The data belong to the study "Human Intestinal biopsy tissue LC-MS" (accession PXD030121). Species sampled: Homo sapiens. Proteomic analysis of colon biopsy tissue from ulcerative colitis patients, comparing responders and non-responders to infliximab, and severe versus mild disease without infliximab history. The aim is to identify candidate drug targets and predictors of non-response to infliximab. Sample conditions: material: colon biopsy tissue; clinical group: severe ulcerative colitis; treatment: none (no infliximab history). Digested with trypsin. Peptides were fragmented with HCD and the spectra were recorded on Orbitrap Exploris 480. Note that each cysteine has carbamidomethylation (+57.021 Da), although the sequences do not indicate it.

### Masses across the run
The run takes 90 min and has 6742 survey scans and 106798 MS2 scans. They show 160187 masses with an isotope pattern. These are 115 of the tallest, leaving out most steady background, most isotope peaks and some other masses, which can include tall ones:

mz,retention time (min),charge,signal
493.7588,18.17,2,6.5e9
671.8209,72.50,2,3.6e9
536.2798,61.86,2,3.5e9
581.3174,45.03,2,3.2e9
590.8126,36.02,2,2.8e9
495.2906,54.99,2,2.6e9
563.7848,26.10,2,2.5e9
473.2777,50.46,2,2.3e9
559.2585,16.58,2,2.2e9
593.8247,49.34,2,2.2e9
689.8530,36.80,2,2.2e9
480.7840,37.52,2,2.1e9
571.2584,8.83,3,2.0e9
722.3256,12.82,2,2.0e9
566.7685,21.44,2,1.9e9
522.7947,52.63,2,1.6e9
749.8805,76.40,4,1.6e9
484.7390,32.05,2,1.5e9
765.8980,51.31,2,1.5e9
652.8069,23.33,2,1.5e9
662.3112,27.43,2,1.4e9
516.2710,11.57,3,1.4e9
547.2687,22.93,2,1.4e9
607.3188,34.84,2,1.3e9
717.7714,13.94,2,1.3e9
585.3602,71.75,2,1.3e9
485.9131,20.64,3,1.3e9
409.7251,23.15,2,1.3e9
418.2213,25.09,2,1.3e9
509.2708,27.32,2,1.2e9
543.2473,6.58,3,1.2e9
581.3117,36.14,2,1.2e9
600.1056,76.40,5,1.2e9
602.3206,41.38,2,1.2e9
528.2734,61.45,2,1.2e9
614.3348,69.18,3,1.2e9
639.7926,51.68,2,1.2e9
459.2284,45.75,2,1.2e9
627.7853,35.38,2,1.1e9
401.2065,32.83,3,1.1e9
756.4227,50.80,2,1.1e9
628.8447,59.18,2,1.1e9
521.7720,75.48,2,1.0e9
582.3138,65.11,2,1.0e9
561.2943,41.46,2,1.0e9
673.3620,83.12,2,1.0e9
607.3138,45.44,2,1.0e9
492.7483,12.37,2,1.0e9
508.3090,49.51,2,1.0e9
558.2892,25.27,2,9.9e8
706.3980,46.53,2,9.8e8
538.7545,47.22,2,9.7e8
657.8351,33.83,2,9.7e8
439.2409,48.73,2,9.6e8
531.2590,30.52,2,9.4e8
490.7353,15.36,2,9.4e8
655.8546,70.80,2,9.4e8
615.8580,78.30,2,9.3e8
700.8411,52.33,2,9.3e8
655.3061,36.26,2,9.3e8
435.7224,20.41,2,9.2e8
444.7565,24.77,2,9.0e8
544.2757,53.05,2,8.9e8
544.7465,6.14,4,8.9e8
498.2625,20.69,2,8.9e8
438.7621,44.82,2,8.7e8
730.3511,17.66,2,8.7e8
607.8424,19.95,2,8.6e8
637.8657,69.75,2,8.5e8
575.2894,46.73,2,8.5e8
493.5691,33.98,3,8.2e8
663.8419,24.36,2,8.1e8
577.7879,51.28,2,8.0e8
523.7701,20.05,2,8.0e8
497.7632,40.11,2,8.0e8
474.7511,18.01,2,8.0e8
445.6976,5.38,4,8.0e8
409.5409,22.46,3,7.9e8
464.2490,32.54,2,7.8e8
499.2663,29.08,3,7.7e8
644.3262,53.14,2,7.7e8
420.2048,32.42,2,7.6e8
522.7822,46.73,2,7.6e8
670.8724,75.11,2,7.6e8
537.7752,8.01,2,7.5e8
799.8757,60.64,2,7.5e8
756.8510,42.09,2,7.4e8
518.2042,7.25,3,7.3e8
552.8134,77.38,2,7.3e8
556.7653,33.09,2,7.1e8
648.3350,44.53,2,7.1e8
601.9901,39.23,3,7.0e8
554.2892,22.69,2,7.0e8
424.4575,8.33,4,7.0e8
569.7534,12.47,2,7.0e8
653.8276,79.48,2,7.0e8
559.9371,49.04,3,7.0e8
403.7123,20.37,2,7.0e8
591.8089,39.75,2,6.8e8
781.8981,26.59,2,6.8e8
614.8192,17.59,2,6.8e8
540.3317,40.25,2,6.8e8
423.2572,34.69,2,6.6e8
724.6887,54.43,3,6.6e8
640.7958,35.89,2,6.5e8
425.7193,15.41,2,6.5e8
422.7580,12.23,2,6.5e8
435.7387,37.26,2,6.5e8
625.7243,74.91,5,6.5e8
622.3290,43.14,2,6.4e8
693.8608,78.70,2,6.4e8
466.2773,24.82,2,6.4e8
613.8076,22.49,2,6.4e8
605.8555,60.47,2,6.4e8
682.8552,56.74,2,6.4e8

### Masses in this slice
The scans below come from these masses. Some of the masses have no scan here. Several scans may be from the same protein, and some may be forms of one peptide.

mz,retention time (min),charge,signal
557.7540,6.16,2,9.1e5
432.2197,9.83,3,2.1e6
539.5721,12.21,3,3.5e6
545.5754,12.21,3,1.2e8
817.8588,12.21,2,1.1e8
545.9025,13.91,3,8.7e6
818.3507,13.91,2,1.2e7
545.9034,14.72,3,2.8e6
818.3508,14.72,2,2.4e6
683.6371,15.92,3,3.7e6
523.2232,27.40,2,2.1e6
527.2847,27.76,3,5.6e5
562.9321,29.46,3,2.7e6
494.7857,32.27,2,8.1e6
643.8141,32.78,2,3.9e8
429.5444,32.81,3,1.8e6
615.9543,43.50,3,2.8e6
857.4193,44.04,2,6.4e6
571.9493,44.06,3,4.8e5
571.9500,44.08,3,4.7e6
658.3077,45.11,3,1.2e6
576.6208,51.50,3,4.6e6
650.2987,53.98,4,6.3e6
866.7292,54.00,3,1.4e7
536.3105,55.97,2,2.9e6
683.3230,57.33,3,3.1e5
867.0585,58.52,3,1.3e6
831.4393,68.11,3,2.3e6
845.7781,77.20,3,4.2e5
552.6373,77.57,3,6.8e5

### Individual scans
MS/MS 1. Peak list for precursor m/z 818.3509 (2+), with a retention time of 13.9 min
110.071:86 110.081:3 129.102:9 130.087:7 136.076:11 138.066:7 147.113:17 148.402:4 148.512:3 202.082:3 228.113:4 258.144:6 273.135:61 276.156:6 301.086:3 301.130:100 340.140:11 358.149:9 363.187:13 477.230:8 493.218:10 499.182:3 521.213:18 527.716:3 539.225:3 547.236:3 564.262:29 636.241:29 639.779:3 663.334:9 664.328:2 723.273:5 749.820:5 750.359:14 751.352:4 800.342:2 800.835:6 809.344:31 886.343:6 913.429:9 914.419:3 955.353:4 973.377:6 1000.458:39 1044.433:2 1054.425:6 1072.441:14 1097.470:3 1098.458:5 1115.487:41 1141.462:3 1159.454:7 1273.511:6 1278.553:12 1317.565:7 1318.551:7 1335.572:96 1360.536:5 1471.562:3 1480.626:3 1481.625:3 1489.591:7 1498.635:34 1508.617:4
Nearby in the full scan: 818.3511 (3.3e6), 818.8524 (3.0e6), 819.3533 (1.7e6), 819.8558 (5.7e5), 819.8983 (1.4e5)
First choice: HYGYN[Deamidated]SYSVSNSEK (0.99)
Peak labels:
b2+: 301.130
y12+: 1335.572
imm H: 110.071
a2+: 273.135
y10+: 1115.487
y9+: 1000.458
y13+: 1498.635
parent-H2O++: 809.344
y5+: 564.262
b5+: 636.241
b4+: 521.213
y1+: 147.113
b9+: 1072.441
y7+: 750.359
y3+: 363.187
y11+: 1278.553
b3-H2O+: 340.140
imm Y: 136.076
a4+: 493.218
y8+: 913.429
b3+: 358.149
y1-H2O+: 129.102
y6+: 663.334
y4+: 477.230
y12-NH3+: 1318.551
b13+: 1489.591
y1-NH3+: 130.087
y12-H2O+: 1317.565
y2+: 276.156
b8+: 973.377
b7+: 886.343
b11+: 1273.511
b9-H2O+: 1054.425
y2-H2O+: 258.144
y13++: 749.820
b6+: 723.273
b12+: 1360.536
y10-NH3+: 1098.458
b8-H2O+: 955.353
y10-H2O+: 1097.470
b10-H2O+: 1141.462
y13-NH3+: 1481.625
y11++: 639.779
y5-NH3+: 547.236
int(SN): 202.082
y13-H2O+: 1480.626
b13-H2O+: 1471.562
int(YGYN[Deamidated]): 499.182
b9-H2O++: 527.716

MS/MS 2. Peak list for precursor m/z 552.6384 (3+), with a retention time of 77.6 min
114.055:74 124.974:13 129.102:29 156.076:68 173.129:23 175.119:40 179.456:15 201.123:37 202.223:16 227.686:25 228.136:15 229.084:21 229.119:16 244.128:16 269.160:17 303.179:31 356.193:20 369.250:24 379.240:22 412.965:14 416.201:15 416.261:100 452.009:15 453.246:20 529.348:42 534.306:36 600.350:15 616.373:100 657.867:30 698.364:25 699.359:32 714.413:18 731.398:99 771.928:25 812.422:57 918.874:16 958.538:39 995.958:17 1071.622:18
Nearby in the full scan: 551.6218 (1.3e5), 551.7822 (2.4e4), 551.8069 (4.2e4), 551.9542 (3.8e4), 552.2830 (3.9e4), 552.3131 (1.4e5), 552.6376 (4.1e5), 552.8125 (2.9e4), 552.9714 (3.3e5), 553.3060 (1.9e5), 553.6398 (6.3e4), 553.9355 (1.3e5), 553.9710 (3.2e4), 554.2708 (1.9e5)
First choice: [Acetyl]-ADLDKLNIDSIIQR (0.99)
Peak labels:
y3+: 416.261
y5+: 616.373
y6+: 731.398
b1+: 114.055
b7+: 812.422
y4+: 529.348
y1+: 175.119
y8+: 958.538
int(SI): 201.123
y2+: 303.179
y11++: 657.867
y13++: 771.928
b6+: 698.364
int(SI-CO): 173.129
b2+: 229.084
y9+: 1071.622
y12++: 714.413
int(DK): 244.128
int(DL): 229.119
int(LN): 228.136
y10++: 600.350

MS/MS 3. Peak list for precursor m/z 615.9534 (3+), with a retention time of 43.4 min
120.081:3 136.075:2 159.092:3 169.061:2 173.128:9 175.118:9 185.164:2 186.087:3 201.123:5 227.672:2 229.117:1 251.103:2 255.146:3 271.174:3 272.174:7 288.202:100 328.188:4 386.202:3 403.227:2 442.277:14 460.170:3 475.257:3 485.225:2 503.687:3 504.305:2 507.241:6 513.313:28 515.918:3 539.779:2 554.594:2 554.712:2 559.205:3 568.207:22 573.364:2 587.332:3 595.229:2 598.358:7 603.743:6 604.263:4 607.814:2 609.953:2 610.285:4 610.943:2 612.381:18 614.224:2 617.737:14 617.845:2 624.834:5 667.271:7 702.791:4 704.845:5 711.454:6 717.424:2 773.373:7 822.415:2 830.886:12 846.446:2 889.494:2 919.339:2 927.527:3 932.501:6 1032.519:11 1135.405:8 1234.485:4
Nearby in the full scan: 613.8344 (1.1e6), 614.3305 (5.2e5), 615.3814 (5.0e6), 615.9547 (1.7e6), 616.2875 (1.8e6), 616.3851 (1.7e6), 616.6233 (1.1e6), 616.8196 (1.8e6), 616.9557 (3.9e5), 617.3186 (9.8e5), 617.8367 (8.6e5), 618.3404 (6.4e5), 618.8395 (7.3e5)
First choice: GQDHCGIESEVVAGIPR with a sodium ion in place of a proton (+21.982 Da); the site is not settled (0.90)
Peak labels:
y5+: 513.313
b10++: 568.207
y6+: 612.381
b11++: 617.737
y4+: 442.277
y15++: 830.886
y1+: 175.118
b10+: 1135.405
b12++: 667.271
y14++: 773.373
y2+: 272.174
y7+: 711.454
y12++: 624.834
y13++: 704.845
int(EV-CO): 201.123
parent-NH3+++: 610.285
b11+: 1234.485
b13++: 702.791
int(EVV): 328.188
y2-NH3+: 255.146
b10-H2O++: 559.205
y9+: 927.527
b8++: 460.170
y14+++: 515.918
b2+: 186.087
b9++: 503.687
b2-NH3+: 169.061
y10++: 539.779
parent-H2O+++: 609.953
b8+: 919.339
int(EV): 229.117

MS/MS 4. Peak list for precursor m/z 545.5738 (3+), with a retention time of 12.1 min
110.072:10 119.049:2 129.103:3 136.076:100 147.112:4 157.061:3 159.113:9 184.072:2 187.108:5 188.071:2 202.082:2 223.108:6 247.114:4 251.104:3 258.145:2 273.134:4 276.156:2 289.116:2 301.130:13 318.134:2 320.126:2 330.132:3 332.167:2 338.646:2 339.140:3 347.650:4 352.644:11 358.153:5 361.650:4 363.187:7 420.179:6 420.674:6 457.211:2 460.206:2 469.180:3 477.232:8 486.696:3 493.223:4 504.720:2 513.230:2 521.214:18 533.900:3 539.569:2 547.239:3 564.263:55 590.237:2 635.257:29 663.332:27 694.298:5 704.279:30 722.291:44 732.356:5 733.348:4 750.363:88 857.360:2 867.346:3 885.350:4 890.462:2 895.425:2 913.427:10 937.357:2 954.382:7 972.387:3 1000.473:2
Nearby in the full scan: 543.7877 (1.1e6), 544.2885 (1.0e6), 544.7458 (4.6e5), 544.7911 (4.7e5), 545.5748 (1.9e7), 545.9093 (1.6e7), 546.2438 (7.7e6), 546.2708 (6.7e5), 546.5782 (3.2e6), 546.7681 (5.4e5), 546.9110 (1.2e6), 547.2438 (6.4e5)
Against scan 1, this peptide measures about 0.99 Da lighter. The peaks in common include that scan's y2+, y3+, y4+, y5+, y6+, y7+, y8+ and y9+. Shifted by that mass: scan 1's b5+ to 635.257, b6+ to 722.291, b7+ to 885.350, b8+ to 972.387.
First choice: HYGYNSYSVSNSEK (0.99)
Peak labels:
imm Y: 136.076
y7+: 750.363
y5+: 564.263
b6+: 722.291
b6-H2O+: 704.279
b5+: 635.257
y6+: 663.332
b4+: 521.214
b2+: 301.130
b6-H2O++: 352.644
y8+: 913.427
imm H: 110.072
int(SV-CO): 159.113
y4+: 477.232
y3+: 363.187
b8-H2O+: 954.382
int(SY-CO): 223.108
int(SV): 187.108
b3+: 358.153
a6+: 694.298
y7-H2O+: 732.356
b7+: 885.350
y1+: 147.112
a4+: 493.223
a2+: 273.134
b6++: 361.650
y5-NH3+: 547.239
b8+: 972.387
int(SY): 251.104
b7-H2O+: 867.346
b8++: 486.696
y1-H2O+: 129.103
y9+: 1000.473
y4-NH3+: 460.206
y2-H2O+: 258.145
y2+: 276.156
int(NS): 202.082
y6++: 332.167
parent-H2O+++: 539.569
a7+: 857.360
y8-H2O+: 895.425
b5++: 318.134
int(NS-H2O): 184.072
int(SNS): 289.116
y8++: 457.211

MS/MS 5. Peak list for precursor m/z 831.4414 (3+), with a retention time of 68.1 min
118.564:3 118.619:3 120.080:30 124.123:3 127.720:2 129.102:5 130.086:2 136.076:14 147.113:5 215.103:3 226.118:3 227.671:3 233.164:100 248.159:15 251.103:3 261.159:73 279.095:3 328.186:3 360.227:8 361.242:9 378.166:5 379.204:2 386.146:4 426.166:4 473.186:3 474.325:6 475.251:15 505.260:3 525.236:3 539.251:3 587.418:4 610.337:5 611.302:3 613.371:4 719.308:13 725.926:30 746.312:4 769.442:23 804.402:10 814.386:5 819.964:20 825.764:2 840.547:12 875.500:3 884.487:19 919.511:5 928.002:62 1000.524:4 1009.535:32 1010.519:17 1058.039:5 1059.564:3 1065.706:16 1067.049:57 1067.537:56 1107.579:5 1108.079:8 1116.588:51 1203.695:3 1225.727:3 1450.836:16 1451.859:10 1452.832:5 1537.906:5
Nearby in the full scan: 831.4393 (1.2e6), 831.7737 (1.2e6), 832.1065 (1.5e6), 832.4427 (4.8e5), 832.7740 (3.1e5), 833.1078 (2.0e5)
First choice: FIVDYSETSPQCPKPGVILLTK (0.99)
Peak labels:
a2+: 233.164
b2+: 261.159
y17++: 928.002
y19++: 1067.049
y20++: 1116.588
y18++: 1009.535
y13++: 725.926
imm F: 120.080
y14++: 769.442
y15++: 819.964
y16++: 884.487
y10+: 1065.706
y13+: 1450.836
b4+: 475.251
y2+: 248.159
imm Y: 136.076
y8+: 840.547
y3+: 361.242
b3+: 360.227
y20-NH3++: 1108.079
y4+: 474.325
b19-NH3++: 1058.039
y1+: 147.113
y1-H2O+: 129.102
y20-H2O++: 1107.579
int(VDY): 378.166
y5+: 587.418
y11++: 613.371
y18-H2O++: 1000.524
int(PQC): 386.146
int(YS): 251.103
y11+: 1225.727
int(VD): 215.103
int(IVD): 328.186
int(DY): 279.095
int(PQ): 226.118
y1-NH3+: 130.086
parent-NH3+++: 825.764

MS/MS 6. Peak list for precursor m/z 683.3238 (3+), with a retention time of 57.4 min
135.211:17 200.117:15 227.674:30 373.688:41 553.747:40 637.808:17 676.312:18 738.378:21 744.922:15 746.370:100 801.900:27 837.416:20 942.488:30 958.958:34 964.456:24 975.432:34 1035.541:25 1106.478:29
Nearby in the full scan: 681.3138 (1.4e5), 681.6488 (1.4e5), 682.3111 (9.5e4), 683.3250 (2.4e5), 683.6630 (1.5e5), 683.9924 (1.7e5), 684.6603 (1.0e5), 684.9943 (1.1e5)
First choice: MGGEAPELALDPVPQDASTK with a sodium ion in place of a proton (+21.982 Da); the site is not settled (0.40) / none of these (0.60)
Peak labels:
y7+: 746.370
y7++: 373.688
y19++: 958.958
y9+: 942.488
b11+: 1106.478
y15++: 801.900
y16++: 837.416

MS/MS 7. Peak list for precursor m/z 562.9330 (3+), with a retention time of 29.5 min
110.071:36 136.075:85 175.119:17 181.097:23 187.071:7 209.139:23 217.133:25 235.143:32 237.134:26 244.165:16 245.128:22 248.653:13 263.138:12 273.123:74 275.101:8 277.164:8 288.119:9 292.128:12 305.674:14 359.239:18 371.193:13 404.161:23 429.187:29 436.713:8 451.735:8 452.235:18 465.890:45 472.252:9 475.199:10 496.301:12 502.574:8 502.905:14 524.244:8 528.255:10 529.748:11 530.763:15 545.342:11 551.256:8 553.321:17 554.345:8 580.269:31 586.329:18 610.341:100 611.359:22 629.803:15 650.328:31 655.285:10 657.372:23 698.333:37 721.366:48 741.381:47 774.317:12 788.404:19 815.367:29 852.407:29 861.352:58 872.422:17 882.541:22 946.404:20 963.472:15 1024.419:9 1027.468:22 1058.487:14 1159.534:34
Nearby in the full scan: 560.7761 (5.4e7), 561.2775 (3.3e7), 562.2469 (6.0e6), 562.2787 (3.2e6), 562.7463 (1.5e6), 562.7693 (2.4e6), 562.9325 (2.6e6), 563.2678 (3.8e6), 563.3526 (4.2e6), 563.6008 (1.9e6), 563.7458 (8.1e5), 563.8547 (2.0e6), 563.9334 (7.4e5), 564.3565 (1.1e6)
First choice: YQHVTGEMMGGHAIR (0.99)
Peak labels:
y6+: 610.341
imm Y: 136.075
y7+: 741.381
y13+++: 465.890
y13++: 698.333
imm H: 110.071
y11+: 1159.534
y11++: 580.269
b3+: 429.187
b7+: 815.367
int(HV): 237.134
int(HV-CO): 209.139
b8+: 946.404
y3+: 359.239
y8+: 872.422
y1+: 175.119
y5+: 553.321
y12++: 629.803
y6++: 305.674
y10+: 1058.487
y7++: 371.193
y4++: 248.653
b2+: 292.128
y4+: 496.301
y10++: 529.748
b4+: 528.255
int(TGE): 288.119
y8++: 436.713
b2-NH3+: 275.101
y5++: 277.164
int(GE): 187.071

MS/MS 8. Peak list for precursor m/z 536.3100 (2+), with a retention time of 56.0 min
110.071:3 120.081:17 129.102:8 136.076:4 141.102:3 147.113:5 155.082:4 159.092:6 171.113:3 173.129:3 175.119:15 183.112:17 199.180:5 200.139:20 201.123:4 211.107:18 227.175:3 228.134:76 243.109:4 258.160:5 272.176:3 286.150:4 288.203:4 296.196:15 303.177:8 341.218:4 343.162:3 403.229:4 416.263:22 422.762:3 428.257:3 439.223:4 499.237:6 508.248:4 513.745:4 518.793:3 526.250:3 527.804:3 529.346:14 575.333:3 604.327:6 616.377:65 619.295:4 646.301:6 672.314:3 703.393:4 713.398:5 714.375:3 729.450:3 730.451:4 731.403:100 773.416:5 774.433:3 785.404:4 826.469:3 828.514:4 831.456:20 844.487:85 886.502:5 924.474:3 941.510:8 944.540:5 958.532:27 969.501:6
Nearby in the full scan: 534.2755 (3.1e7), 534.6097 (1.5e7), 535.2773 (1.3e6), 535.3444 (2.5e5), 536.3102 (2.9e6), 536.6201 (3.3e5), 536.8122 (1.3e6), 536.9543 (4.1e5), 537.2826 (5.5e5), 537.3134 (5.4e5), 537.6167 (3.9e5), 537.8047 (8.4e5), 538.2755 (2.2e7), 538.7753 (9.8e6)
Against scan 2, the neutral mass is about 584.29 Da lighter. Shared peaks include that scan's y1+, y2+, y3+, y4+, y5+, y6+ and y8+. Shifted by that mass: scan 2's b7+ to 228.134 (b2+ here).
First choice: LNIDSIIQR (0.99)
Peak labels:
y6+: 731.403
y7+: 844.487
b2+: 228.134
y5+: 616.377
y8+: 958.532
y3+: 416.263
a2+: 200.139
b2-NH3+: 211.107
int(SI-H2O): 183.112
y1+: 175.119
y4+: 529.346
y2+: 303.177
y8-NH3+: 941.510
int(II-CO): 199.180
y6-H2O+: 713.398
y2-NH3+: 286.150
b4-NH3+: 439.223
b3+: 341.218
int(SI): 201.123
int(II): 227.175
y6-NH3+: 714.375
b5-NH3+: 526.250
int(NID): 343.162
int(SI-CO): 173.129
Likely co-fragmented peptide: QAVSMFLGAVEEAKK, charge 3, m/z 536.62; its peaks: y1+ 147.113, y5+ 604.327, y6+ 703.393, y7+ 774.433, y8+ 831.456, y9+ 944.540

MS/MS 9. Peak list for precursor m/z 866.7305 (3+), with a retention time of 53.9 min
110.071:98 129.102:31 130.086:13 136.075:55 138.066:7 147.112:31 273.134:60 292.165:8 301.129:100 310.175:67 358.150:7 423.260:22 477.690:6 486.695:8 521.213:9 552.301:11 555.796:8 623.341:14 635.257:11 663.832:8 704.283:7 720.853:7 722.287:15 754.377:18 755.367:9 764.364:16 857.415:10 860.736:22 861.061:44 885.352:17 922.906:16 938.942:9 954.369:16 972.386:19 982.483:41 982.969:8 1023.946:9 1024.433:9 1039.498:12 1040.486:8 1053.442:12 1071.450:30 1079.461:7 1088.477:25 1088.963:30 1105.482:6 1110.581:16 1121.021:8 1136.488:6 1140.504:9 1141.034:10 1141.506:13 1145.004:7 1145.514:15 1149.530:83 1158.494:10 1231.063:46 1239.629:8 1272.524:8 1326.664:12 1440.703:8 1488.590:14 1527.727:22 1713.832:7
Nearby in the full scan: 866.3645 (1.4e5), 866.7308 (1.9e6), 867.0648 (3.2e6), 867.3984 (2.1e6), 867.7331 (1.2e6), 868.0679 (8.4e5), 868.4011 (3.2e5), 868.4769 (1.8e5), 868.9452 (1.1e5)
Compared with scan 4, the neutral mass is about 963.47 Da heavier. The peaks in common include scan 4's b3+, b4+, b5+, b6+, b7+, b8+, b8++ and y1+. Moved by the same mass: scan 4's y2+ to 1239.629 (y10+ here), y3+ to 1326.664 (y11+ here), y4+ to 1440.703 (y12+ here), y5+ to 1527.727 (y13+ here), y7+ to 1713.832 (y15+ here).
First choice: HYGYNSYSVSNSEKDIMAEIYK (0.99)
Peak labels:
b2+: 301.129
imm H: 110.071
y20++: 1149.530
y2+: 310.175
a2+: 273.134
imm Y: 136.075
y21++: 1231.063
parent-NH3+++: 861.061
y8+: 982.483
y1-H2O+: 129.102
y1+: 147.112
b9+: 1071.450
b19++: 1088.477
parent-H2O+++: 860.736
y3+: 423.260
y13+: 1527.727
b8+: 972.386
y6+: 754.377
b7+: 885.352
b8-H2O+: 954.369
y13++: 764.364
y9+: 1110.581
b16++: 922.906
b6+: 722.287
b20++ 13C: 1145.514
b13+: 1488.590
y5+: 623.341
y1-NH3+: 130.086
y11+: 1326.664
y18++: 1039.498
b9-H2O+: 1053.442
y4+: 552.301
b5+: 635.257
y15++: 857.415
b10+: 1158.494
y16++: 938.942
y13-H2O++: 755.367
b18++: 1023.946
b4+: 521.213
y10+: 1239.629
b11+: 1272.524
y11++: 663.832
y9++: 555.796
y2-H2O+: 292.165
y12+: 1440.703
b8++: 486.695
y19++: 1121.021
b6-H2O+: 704.283
b20++: 1145.004
y12++: 720.853
b19-H2O++: 1079.461
b3+: 358.150
y15+: 1713.832
b8-H2O++: 477.690
b20-NH3++: 1136.488

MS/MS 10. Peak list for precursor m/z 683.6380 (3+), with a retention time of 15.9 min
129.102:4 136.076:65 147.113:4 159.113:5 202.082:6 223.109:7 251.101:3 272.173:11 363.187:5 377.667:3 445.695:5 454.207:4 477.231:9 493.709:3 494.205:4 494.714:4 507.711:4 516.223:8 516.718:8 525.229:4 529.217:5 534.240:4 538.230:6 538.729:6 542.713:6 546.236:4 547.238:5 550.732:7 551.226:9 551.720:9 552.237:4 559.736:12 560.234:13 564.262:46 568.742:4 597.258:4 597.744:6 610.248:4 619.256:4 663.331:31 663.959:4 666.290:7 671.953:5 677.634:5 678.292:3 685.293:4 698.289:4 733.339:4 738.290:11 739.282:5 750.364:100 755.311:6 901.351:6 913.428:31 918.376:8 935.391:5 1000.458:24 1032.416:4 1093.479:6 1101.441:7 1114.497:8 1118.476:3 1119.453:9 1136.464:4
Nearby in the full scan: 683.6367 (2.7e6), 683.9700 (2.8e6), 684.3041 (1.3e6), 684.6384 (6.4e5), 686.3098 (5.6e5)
Compared with scan 4, this peptide measures about 414.19 Da heavier. The peaks in common include scan 4's y1+, y3+, y4+, y5+, y6+, y7+, y8+ and y9+. Moved by the same mass, divided by the ion's charge: that scan's b5++ to 525.229 (b8++ here), b6++ to 568.742 (b9++ here).
First choice: QDK[Carbamyl]HYGYNSYSVSNSEK (0.90)
Peak labels:
y7+: 750.364
imm Y: 136.076
y5+: 564.262
y6+: 663.331
y8+: 913.428
y9+: 1000.458
b9-NH3++: 560.234
b9-H2O++: 559.736
y4+: 477.231
b9-NH3+: 1119.453
b8-H2O++: 516.223
b7-NH3+: 918.376
y10+: 1114.497
int(SY-CO): 223.109
b6-NH3+: 755.311
int(NS): 202.082
y3+: 363.187
y5-NH3+: 547.238
parent-H2O+++: 677.634
y1+: 147.113
b8-NH3+: 1032.416
b8++: 525.229
y7-NH3+: 733.339
b9++: 568.742
b4-H2O+: 534.240
y1-H2O+: 129.102
b5-NH3+: 698.289
int(SY): 251.101
b6-H2O++: 377.667

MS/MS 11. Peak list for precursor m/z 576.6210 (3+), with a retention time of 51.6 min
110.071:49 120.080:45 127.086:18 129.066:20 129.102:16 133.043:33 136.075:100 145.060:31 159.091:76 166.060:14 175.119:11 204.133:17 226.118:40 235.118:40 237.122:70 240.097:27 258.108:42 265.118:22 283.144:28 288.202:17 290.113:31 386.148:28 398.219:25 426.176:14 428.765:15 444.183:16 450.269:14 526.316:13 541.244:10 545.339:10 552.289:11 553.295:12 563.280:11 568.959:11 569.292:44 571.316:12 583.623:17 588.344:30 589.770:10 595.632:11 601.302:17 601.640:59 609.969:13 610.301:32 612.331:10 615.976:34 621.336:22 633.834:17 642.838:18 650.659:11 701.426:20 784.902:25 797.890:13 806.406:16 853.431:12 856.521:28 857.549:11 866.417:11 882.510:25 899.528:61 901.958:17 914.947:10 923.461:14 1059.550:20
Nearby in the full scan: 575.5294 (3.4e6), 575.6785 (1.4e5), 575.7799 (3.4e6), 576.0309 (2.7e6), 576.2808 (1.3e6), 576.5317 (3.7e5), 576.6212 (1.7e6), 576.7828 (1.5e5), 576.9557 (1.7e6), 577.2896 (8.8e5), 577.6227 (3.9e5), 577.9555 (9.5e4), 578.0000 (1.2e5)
First choice: EQWPQCPTIK[Carbamyl]EIR (0.85) / none of these (0.15)
Peak labels:
imm W: 159.091
y7+: 899.528
b2+: 258.108
imm C(cam): 133.043
y4+: 588.344
int(PQC): 386.148
b2-H2O+: 240.097
y7-NH3+: 882.510
y8+: 1059.550
y5+: 701.426
y10++: 642.838
y2+: 288.202
y10-H2O++: 633.834
b3+: 444.183
b3-H2O+: 426.176
y7++: 450.269
y4-NH3+: 571.316
y1+: 175.119
int(PTIK[Carbamyl]E): 612.331
b4+: 541.244

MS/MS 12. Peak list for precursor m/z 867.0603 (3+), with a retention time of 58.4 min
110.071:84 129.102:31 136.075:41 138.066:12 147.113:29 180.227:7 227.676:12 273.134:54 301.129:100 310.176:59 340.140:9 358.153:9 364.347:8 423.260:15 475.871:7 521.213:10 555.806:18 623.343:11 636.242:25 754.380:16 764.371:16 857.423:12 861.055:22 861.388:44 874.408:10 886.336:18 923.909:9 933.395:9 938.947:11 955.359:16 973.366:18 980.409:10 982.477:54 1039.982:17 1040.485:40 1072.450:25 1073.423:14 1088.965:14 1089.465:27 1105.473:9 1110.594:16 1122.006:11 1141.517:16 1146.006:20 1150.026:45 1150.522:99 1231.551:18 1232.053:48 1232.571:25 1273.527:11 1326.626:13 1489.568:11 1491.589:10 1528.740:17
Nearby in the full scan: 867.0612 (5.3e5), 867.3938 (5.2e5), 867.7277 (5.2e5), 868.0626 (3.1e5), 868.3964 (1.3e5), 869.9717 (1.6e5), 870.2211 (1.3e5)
Against scan 9, the neutral mass is about 0.99 Da heavier. Recurring here: scan 9's y3+, y5+, y6+, y8+, y9+, y13++, y15++ and y16++. Shifted by that mass: scan 9's b5+ to 636.242, b7+ to 886.336, b8+ to 973.366, b9+ to 1072.450, b11+ to 1273.527.
First choice: HYGYN[Deamidated]SYSVSNSEKDIMAEIYK (0.99)
Peak labels:
b2+: 301.129
y20++ 13C: 1150.522
imm H: 110.071
y2+: 310.176
a2+: 273.134
y8+: 982.477
y21++ 13C: 1232.053
y20++: 1150.026
parent-NH3+++: 861.388
imm Y: 136.075
y18++ 13C: 1040.485
y1-H2O+: 129.102
y1+: 147.113
b19++ 13C: 1089.465
b5+: 636.242
b9+: 1072.450
parent-H2O+++: 861.055
y21++: 1231.551
b8+: 973.366
b7+: 886.336
y18++: 1039.982
y9+: 1110.594
y6+: 754.380
y13++: 764.371
y20-NH3++: 1141.517
b8-H2O+: 955.359
y3+: 423.260
b19++: 1088.965
y15++: 857.423
b11+: 1273.527
b13+: 1489.568
y5+: 623.343
y16++: 938.947
b4+: 521.213
b17-NH3++: 980.409
b3-H2O+: 340.140
b3+: 358.153

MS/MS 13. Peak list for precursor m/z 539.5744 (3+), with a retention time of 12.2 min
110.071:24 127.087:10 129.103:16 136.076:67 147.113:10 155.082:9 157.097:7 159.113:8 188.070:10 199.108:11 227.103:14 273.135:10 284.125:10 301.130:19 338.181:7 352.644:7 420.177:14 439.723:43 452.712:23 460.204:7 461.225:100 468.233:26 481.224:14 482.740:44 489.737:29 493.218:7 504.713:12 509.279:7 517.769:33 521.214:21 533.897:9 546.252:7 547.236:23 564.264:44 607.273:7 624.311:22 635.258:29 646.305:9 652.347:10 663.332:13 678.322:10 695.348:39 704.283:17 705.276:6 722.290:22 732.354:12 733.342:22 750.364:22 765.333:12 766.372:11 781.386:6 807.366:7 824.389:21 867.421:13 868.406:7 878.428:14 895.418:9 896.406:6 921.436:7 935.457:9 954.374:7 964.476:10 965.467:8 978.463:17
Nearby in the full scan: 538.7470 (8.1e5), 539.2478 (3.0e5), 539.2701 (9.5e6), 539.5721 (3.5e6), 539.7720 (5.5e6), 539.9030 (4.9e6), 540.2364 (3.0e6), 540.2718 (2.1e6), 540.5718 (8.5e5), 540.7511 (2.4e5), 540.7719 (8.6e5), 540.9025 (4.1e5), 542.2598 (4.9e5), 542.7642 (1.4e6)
First choice: HYGYNSYS[Dehydrated]VSNSEK (0.40) / HYGYNS[Dehydrated]YSVSNSEK (0.35) / none of these (0.25)
The doubt is over which residue is modified.
Peak labels, assuming the first:
imm Y: 136.076
y5+: 564.264
b5+: 635.258
imm H: 110.071
y5-NH3+: 547.236
b6+: 722.290
b4+: 521.214
b2+: 301.130
b6-H2O+: 704.283
y1-H2O+: 129.103
y6+: 663.332
y7+: 732.354
a2+: 273.135
y1+: 147.113
parent-NH3+++: 533.897
y6-NH3+: 646.305
y8+: 895.418
y5-H2O+: 546.252
b6-H2O++: 352.644
a4+: 493.218
b8+: 954.374
y4-NH3+: 460.204

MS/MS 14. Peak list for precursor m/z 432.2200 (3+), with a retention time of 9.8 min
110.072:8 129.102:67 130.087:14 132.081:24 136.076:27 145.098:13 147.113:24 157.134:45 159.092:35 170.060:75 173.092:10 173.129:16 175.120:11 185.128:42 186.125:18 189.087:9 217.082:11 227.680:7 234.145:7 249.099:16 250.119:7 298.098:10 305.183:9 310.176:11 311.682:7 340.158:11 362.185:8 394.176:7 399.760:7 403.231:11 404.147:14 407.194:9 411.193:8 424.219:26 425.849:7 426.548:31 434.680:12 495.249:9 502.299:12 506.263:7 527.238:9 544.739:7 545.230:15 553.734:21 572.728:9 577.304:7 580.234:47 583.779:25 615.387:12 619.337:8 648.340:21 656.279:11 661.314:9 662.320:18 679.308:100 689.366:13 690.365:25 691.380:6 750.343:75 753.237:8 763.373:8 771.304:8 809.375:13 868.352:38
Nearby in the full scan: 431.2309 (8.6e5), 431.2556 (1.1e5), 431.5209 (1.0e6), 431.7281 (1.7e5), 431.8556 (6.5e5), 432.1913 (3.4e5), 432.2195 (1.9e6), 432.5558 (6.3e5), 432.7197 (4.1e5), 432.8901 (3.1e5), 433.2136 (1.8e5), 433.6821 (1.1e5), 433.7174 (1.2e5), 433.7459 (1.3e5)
First choice: KLGKPDFDCSK (0.99)
Peak labels:
y1-H2O+: 129.102
y7+: 868.352
parent-NH3+++: 426.548
y10++: 583.779
y1+: 147.113
y1-NH3+: 130.087
y7++: 434.680
y5+: 656.279
y9++: 527.238
y6+: 771.304
y2+: 234.145
y3+: 394.176
b6-NH3++: 311.682

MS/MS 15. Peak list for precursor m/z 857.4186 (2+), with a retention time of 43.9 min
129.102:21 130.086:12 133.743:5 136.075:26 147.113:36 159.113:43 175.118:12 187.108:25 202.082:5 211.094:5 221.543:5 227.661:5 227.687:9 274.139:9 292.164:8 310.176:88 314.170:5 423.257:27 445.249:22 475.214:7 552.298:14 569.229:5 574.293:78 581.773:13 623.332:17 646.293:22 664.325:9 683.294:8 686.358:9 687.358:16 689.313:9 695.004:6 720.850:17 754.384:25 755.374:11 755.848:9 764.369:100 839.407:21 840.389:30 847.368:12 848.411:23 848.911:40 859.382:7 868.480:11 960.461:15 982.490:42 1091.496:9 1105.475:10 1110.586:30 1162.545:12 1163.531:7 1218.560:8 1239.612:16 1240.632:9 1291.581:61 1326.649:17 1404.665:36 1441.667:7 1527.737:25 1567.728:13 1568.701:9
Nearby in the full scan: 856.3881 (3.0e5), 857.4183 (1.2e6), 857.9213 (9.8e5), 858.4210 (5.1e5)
Compared with scan 9, the neutral mass is about 884.35 Da lighter. Recurring here: that scan's y6+, y8+, y9+, y10+, y11+, y12++, y13+ and y13++. Moved by the same mass, divided by the ion's charge: scan 9's b9+ to 187.108 (b2+ here), b10+ to 274.139 (b3+ here), b18++ to 581.773 (b11++ here), b19++ to 646.293 (b12++ here).
First choice: SVSNSEKDIMAEIYK (0.99)
Peak labels:
y13++: 764.369
y2+: 310.176
b12+: 1291.581
a2+: 159.113
y8+: 982.490
parent-NH3++: 848.911
b13+: 1404.665
y1+: 147.113
y9+: 1110.586
y3+: 423.257
imm Y: 136.075
y6+: 754.384
b2+: 187.108
y13+: 1527.737
parent-H2O++: 848.411
b12++: 646.293
y1-H2O+: 129.102
y12++: 720.850
y5+: 623.332
y11+: 1326.649
y10+: 1239.612
b9+: 960.461
y4+: 552.298
b11++: 581.773
b14+: 1567.728
b8+: 847.368
b11+: 1162.545
y1-NH3+: 130.086
y13-H2O++: 755.374
b10+: 1091.496
y13-NH3++: 755.848
b3+: 274.139
y2-H2O+: 292.164
b5+: 475.214
int(AEI): 314.170
int(SN): 202.082

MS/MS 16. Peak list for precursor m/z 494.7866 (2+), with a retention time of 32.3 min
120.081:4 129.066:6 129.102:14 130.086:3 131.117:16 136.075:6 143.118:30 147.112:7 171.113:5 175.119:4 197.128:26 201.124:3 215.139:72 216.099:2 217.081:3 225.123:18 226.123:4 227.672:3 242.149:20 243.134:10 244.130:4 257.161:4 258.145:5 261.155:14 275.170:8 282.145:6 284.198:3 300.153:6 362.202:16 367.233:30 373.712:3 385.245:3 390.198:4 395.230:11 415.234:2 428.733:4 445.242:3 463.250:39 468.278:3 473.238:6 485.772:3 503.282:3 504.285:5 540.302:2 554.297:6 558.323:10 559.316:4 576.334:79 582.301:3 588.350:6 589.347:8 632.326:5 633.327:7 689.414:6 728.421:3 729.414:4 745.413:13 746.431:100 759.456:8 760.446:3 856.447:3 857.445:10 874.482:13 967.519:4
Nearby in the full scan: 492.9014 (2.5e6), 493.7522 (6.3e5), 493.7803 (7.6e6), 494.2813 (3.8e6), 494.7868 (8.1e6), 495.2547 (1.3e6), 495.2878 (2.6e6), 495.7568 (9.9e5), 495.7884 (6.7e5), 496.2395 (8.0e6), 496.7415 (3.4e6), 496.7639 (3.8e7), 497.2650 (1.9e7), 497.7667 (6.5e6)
First choice: EIGILTTNK (0.99)
Peak labels:
y7+: 746.431
y5+: 576.334
a2+: 215.139
y4+: 463.250
int(IG-CO): 143.118
b2-H2O+: 225.123
y3+: 362.202
y1-H2O+: 129.102
y2+: 261.155
b4-H2O+: 395.230
y5-H2O+: 558.323
b2+: 243.134
y1+: 147.112
y6+: 689.414
b3+: 300.153
b3-H2O+: 282.145
int(IG): 171.113
y7-NH3+: 729.414
y2-NH3+: 244.130
int(GILT): 385.245
b7+: 728.421
y1-NH3+: 130.086
int(IGI): 284.198
y4-H2O+: 445.242
int(TN): 216.099

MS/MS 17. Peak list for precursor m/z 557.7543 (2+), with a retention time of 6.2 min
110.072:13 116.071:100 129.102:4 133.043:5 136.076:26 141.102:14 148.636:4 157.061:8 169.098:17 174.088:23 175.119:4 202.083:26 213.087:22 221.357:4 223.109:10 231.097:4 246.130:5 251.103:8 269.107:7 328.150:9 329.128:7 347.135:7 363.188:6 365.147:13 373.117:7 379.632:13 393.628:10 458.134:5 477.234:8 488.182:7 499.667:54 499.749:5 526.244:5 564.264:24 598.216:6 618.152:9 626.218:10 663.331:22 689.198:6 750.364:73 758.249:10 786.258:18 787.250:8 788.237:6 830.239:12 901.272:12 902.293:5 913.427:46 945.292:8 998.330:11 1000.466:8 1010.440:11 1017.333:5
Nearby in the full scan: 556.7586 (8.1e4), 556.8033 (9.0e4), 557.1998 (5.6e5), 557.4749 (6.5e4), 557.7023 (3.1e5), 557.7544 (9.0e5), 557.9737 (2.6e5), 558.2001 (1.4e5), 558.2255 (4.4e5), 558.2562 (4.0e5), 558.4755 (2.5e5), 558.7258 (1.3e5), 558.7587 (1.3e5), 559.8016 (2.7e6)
Compared with scan 4, this peptide measures about 520.21 Da lighter. Shared peaks include scan 4's y3+, y4+, y5+, y6+, y7+, y8+ and y9+. Shifted by that mass: that scan's b6+ to 202.083 (b2+ here), b7+ to 365.147 (b3+ here).
First choice: NSYSVSNSEK (0.99)
Peak labels:
y7+: 750.364
y8+: 913.427
imm Y: 136.076
b2+: 202.083
y5+: 564.264
a2+: 174.088
y6+: 663.331
b3+: 365.147
y4+: 477.234
y9+: 1000.466
b3-H2O+: 347.135
y3+: 363.188
y1-H2O+: 129.102

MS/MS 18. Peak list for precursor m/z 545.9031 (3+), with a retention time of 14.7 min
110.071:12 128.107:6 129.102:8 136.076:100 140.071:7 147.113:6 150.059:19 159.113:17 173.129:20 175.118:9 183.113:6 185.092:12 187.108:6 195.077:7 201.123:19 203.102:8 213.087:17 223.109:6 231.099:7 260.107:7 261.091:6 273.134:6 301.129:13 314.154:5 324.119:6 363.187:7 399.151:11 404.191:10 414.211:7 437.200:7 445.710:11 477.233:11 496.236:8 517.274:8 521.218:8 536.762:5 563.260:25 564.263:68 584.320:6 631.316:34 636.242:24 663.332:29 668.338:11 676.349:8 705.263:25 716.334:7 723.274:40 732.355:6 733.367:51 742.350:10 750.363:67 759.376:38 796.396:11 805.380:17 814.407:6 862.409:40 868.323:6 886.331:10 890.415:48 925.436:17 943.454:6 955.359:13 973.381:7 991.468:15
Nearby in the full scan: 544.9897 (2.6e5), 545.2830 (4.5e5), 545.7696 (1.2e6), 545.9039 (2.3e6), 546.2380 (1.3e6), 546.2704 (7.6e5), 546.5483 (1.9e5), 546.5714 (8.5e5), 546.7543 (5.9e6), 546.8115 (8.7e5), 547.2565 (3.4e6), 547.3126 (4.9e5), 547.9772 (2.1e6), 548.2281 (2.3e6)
Same neutral mass as scan 1, at another charge. Shared peaks include scan 1's b7+, b8+, y1+, y3+, y4+, y5+, y6+ and y7+.
First choice: HYGYN[Deamidated]SYSVSNSEK (0.99)
Peak labels:
imm Y: 136.076
y5+: 564.263
y7+: 750.363
b6+: 723.274
y6+: 663.332
b6-H2O+: 705.263
b5+: 636.242
int(SV-CO): 159.113
b2+: 301.129
b8-H2O+: 955.359
imm H: 110.071
y4+: 477.233
b7+: 886.331
y1-H2O+: 129.102
b4+: 521.218
b8+: 973.381
y3+: 363.187
int(SYSV): 437.200
b7-H2O+: 868.323
int(SV): 187.108
y1+: 147.113
y7-H2O+: 732.355
a2+: 273.134

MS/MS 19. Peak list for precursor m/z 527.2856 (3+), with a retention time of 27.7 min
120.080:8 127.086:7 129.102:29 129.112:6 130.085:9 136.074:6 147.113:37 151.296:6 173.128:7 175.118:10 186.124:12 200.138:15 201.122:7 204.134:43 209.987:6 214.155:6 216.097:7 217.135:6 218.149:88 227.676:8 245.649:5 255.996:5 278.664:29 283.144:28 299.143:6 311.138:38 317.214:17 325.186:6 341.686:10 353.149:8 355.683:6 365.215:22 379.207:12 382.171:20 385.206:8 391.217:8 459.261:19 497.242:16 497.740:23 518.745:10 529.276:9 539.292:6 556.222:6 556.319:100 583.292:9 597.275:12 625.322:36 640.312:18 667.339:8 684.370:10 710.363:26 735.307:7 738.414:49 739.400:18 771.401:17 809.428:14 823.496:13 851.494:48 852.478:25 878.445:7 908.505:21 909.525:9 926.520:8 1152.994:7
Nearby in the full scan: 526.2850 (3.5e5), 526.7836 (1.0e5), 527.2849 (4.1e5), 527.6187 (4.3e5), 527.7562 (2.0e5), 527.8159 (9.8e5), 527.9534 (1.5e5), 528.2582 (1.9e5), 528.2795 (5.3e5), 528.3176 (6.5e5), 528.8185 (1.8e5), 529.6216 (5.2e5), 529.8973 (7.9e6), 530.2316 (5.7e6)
First choice: MLSHQLVSQPGLNR (0.99)
Peak labels:
y5+: 556.319
y5++: 278.664
b6+: 710.363
y8-H2O+: 852.478
y4+: 459.261
y7+: 771.401
b7+: 809.428
b5+: 597.275
int(HQL): 379.207
y1+: 175.118
y6+: 684.370
y6-NH3+: 667.339
b8-H2O+: 878.445
a2+: 217.135
b6++: 355.683
b5++: 299.143
y5-NH3+: 539.292
imm R: 129.112
Likely co-fragmented peptide: RIPEEILGK, charge 2, m/z 527.82; its peaks: y1+ 147.113, y2+ 204.134, y3+ 317.214, b5+ 625.322, b6+ 738.414, b7+ 851.494

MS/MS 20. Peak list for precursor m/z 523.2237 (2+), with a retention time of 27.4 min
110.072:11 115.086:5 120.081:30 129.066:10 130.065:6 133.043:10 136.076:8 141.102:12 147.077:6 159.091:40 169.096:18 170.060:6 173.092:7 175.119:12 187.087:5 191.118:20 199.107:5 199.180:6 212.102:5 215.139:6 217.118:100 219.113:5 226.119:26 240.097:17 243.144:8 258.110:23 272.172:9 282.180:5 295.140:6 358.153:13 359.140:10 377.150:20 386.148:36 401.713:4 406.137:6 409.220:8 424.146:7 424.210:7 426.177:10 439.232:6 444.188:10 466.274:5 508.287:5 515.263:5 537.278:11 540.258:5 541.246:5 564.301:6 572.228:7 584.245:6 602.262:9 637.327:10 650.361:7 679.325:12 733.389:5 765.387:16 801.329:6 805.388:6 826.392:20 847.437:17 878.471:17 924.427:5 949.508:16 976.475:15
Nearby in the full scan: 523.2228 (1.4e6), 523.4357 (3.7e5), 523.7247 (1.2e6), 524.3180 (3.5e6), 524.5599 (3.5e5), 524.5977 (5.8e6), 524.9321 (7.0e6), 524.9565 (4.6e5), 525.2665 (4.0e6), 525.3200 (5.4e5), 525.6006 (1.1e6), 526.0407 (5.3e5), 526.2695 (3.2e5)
Compared with scan 11, the neutral mass is about 682.41 Da lighter. The peaks in common include scan 11's b2+, b3+ and b4+. Shifted by that mass: scan 11's y7+ to 217.118 (y2+ here), y8+ to 377.150 (y3+ here).
First choice: EQWPQCPT (0.98)
Peak labels:
y2+: 217.118
imm W: 159.091
int(PQC): 386.148
b2+: 258.110
y3+: 377.150
b2-H2O+: 240.097
imm C(cam): 133.043
b3-H2O+: 426.177
b3+: 444.188
y3-H2O+: 359.140
y5+: 602.262
int(WPQC): 572.228
y5-H2O+: 584.245
int(QWPQ): 540.258
y2-H2O+: 199.107
b4+: 541.246

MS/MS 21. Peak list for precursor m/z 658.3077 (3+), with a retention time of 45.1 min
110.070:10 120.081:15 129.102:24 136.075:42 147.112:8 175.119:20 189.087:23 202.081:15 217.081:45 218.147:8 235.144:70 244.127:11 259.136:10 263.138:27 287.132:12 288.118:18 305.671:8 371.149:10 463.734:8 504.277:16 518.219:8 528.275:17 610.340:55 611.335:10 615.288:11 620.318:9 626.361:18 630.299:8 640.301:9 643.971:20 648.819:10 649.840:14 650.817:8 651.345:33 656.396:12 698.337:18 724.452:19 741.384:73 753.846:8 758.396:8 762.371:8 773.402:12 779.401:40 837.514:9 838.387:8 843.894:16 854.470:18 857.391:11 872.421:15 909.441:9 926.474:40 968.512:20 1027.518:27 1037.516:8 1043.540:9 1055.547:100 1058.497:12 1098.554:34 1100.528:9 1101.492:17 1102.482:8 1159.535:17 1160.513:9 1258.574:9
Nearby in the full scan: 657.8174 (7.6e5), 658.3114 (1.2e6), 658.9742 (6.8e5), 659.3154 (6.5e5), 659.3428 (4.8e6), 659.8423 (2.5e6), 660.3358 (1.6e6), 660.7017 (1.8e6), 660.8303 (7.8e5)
First choice: [Carbamyl]-SGVYQHVTGEMMGGHAIR (0.50) / none of these (0.50)
Peak labels:
y7+: 741.384
y6+: 610.340
imm Y: 136.075
y1+: 175.119
y13++: 698.337
int(TGE): 288.118
b10+: 1101.492
y11+: 1159.535
y15++: 843.894
y8+: 872.421
y10+: 1058.497
b3+: 287.132
a3+: 259.136
imm H: 110.070
y6++: 305.671
y14++: 762.371
y14-NH3++: 753.846

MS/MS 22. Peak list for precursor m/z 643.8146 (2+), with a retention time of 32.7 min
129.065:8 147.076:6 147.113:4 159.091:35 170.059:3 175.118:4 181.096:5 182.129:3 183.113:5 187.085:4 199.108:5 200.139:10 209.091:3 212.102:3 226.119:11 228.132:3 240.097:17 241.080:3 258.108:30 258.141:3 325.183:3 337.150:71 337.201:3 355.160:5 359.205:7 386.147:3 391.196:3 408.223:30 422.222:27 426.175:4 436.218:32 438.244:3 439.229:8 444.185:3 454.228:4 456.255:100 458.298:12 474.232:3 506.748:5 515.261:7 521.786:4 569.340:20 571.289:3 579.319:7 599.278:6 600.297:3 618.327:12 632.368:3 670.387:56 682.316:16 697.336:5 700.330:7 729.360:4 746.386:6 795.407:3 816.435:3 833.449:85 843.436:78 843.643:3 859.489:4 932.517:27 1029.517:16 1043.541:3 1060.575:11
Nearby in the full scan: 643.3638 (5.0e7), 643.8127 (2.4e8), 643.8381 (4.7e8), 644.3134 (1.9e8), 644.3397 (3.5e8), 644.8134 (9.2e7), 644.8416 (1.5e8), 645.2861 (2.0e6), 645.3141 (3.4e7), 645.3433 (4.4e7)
Against scan 20, this peptide measures about 241.18 Da heavier. The peaks in common include that scan's b2+ and b3+. Moved by the same mass: scan 20's y2+ to 458.298 (y4+ here), y3+ to 618.327 (y5+ here), y5+ to 843.436 (y7+ here).
First choice: EQWPQCPTIK (0.99)
Peak labels:
y7+: 843.436
imm W: 159.091
b2+: 258.108
y7++: 422.222
b2-H2O+: 240.097
y8+: 1029.517
y5+: 618.327
y4+: 458.298
y8++: 515.261
y6+: 746.386
int(PQCPTI): 697.336
y8-NH3++: 506.748
b3-H2O+: 426.175
y1+: 147.113
y6-NH3+: 729.360
int(PQC): 386.147
b3+: 444.185
b2-NH3+: 241.080
Likely co-fragmented peptide: EPQVYTLPPSR, charge 2, m/z 643.84; its peaks: y1+ 175.118, b3+ 355.160, y3+ 359.205, b4+ 454.228, y4+ 456.255, y5+ 569.340, y6+ 670.387, y7+ 833.449, y8+ 932.517, y9+ 1060.575

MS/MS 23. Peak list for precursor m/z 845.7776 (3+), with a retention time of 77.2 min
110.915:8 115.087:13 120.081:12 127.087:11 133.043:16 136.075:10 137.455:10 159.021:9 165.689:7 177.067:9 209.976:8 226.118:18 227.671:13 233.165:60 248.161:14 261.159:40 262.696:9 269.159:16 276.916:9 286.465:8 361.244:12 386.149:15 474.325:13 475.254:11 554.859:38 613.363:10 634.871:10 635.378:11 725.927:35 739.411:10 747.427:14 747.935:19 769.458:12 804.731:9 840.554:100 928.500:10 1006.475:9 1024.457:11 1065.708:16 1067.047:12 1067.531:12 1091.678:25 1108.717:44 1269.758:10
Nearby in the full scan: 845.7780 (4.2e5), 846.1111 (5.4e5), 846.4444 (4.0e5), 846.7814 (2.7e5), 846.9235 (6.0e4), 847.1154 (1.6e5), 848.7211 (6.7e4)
First choice: FIVDYSETSPQCPK[Carbamyl]PGVILLTK (0.40) / none of these (0.60)
Peak labels:
y8+: 840.554
a2+: 233.165
y10+: 1108.717
b2+: 261.159
y10++: 554.859
y10-NH3+: 1091.678
y13++ 13C: 747.935
int(PQ): 226.118
int(PK[Carbamyl]): 269.159
imm C(cam): 133.043
int(PQC): 386.149
y2+: 248.161
y13++: 747.427
y4+: 474.325
y3+: 361.244
imm F: 120.081
b4+: 475.254
b9-H2O+: 1024.457
imm Y: 136.075
y11++: 634.871

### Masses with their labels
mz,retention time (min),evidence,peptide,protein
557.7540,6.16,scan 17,NSYSVSNSEK,CTSB
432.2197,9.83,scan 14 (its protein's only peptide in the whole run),KLGKPDFDCSK,GFER (rests on one peptide)
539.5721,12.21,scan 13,HYGYNSYS[Dehydrated]VSNSEK (only a guess),"CTSB, if the peptide is right"
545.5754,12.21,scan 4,HYGYNSYSVSNSEK,CTSB
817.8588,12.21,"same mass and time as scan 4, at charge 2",HYGYNSYSVSNSEK,CTSB
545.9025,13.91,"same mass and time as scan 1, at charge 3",HYGYN[Deamidated]SYSVSNSEK,CTSB
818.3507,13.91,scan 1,HYGYN[Deamidated]SYSVSNSEK,CTSB
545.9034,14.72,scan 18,HYGYN[Deamidated]SYSVSNSEK,CTSB
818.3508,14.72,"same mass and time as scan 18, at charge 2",HYGYN[Deamidated]SYSVSNSEK,CTSB
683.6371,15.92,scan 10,QDK[Carbamyl]HYGYNSYSVSNSEK,CTSB
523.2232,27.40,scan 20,EQWPQCPT,CTSB
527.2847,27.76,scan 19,MLSHQLVSQPGLNR,MAP4K1
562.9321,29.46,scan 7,YQHVTGEMMGGHAIR,CTSB
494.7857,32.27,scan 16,EIGILTTNK,ABI1 (or a close relative)
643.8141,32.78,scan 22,EQWPQCPTIK,CTSB
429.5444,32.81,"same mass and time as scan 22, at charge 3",EQWPQCPTIK,CTSB
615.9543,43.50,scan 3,"GQDHCGIESEVVAGIPR and a sodium ion in place of a proton (+21.982 Da), position not fixed by the fragments",CTSB
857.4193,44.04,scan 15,SVSNSEKDIMAEIYK,CTSB
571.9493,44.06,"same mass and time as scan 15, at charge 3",SVSNSEKDIMAEIYK,CTSB
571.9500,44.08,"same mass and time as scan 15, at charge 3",SVSNSEKDIMAEIYK,CTSB
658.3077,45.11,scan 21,[Carbamyl]-SGVYQHVTGEMMGGHAIR (only a guess),"CTSB, if the peptide is right"
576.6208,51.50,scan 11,EQWPQCPTIK[Carbamyl]EIR,CTSB
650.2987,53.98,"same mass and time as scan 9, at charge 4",HYGYNSYSVSNSEKDIMAEIYK,CTSB
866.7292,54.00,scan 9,HYGYNSYSVSNSEKDIMAEIYK,CTSB
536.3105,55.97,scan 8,LNIDSIIQR,PPP1CC
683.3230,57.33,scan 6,MGGEAPELALDPVPQDASTK + a sodium ion in place of a proton (+21.982 Da) (site open) (only a guess),"BAX, if the peptide is right"
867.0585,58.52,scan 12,HYGYN[Deamidated]SYSVSNSEKDIMAEIYK,CTSB
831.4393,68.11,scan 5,FIVDYSETSPQCPKPGVILLTK,CCL18
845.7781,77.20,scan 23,FIVDYSETSPQCPK[Carbamyl]PGVILLTK (only a guess),"CCL18, if the peptide is right"
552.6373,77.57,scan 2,[Acetyl]-ADLDKLNIDSIIQR,PPP1CC

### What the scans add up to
- Scans 1, 3, 4, 7, 9, 10, 11, 12, 15, 17, 18, 20 and 22: 10 peptides of Cathepsin B (CTSB, P07858). These scans cover residues 88-100, 221-245, 267-281 and 315-331 of its 339 residues. Scans 13 and 21 may belong here too.
- Scans 2 and 8: 2 peptides of Serine/threonine-protein phosphatase PP1-gamma catalytic subunit (PPP1CC, P36873). These scans cover residues 2-15 of its 323 residues.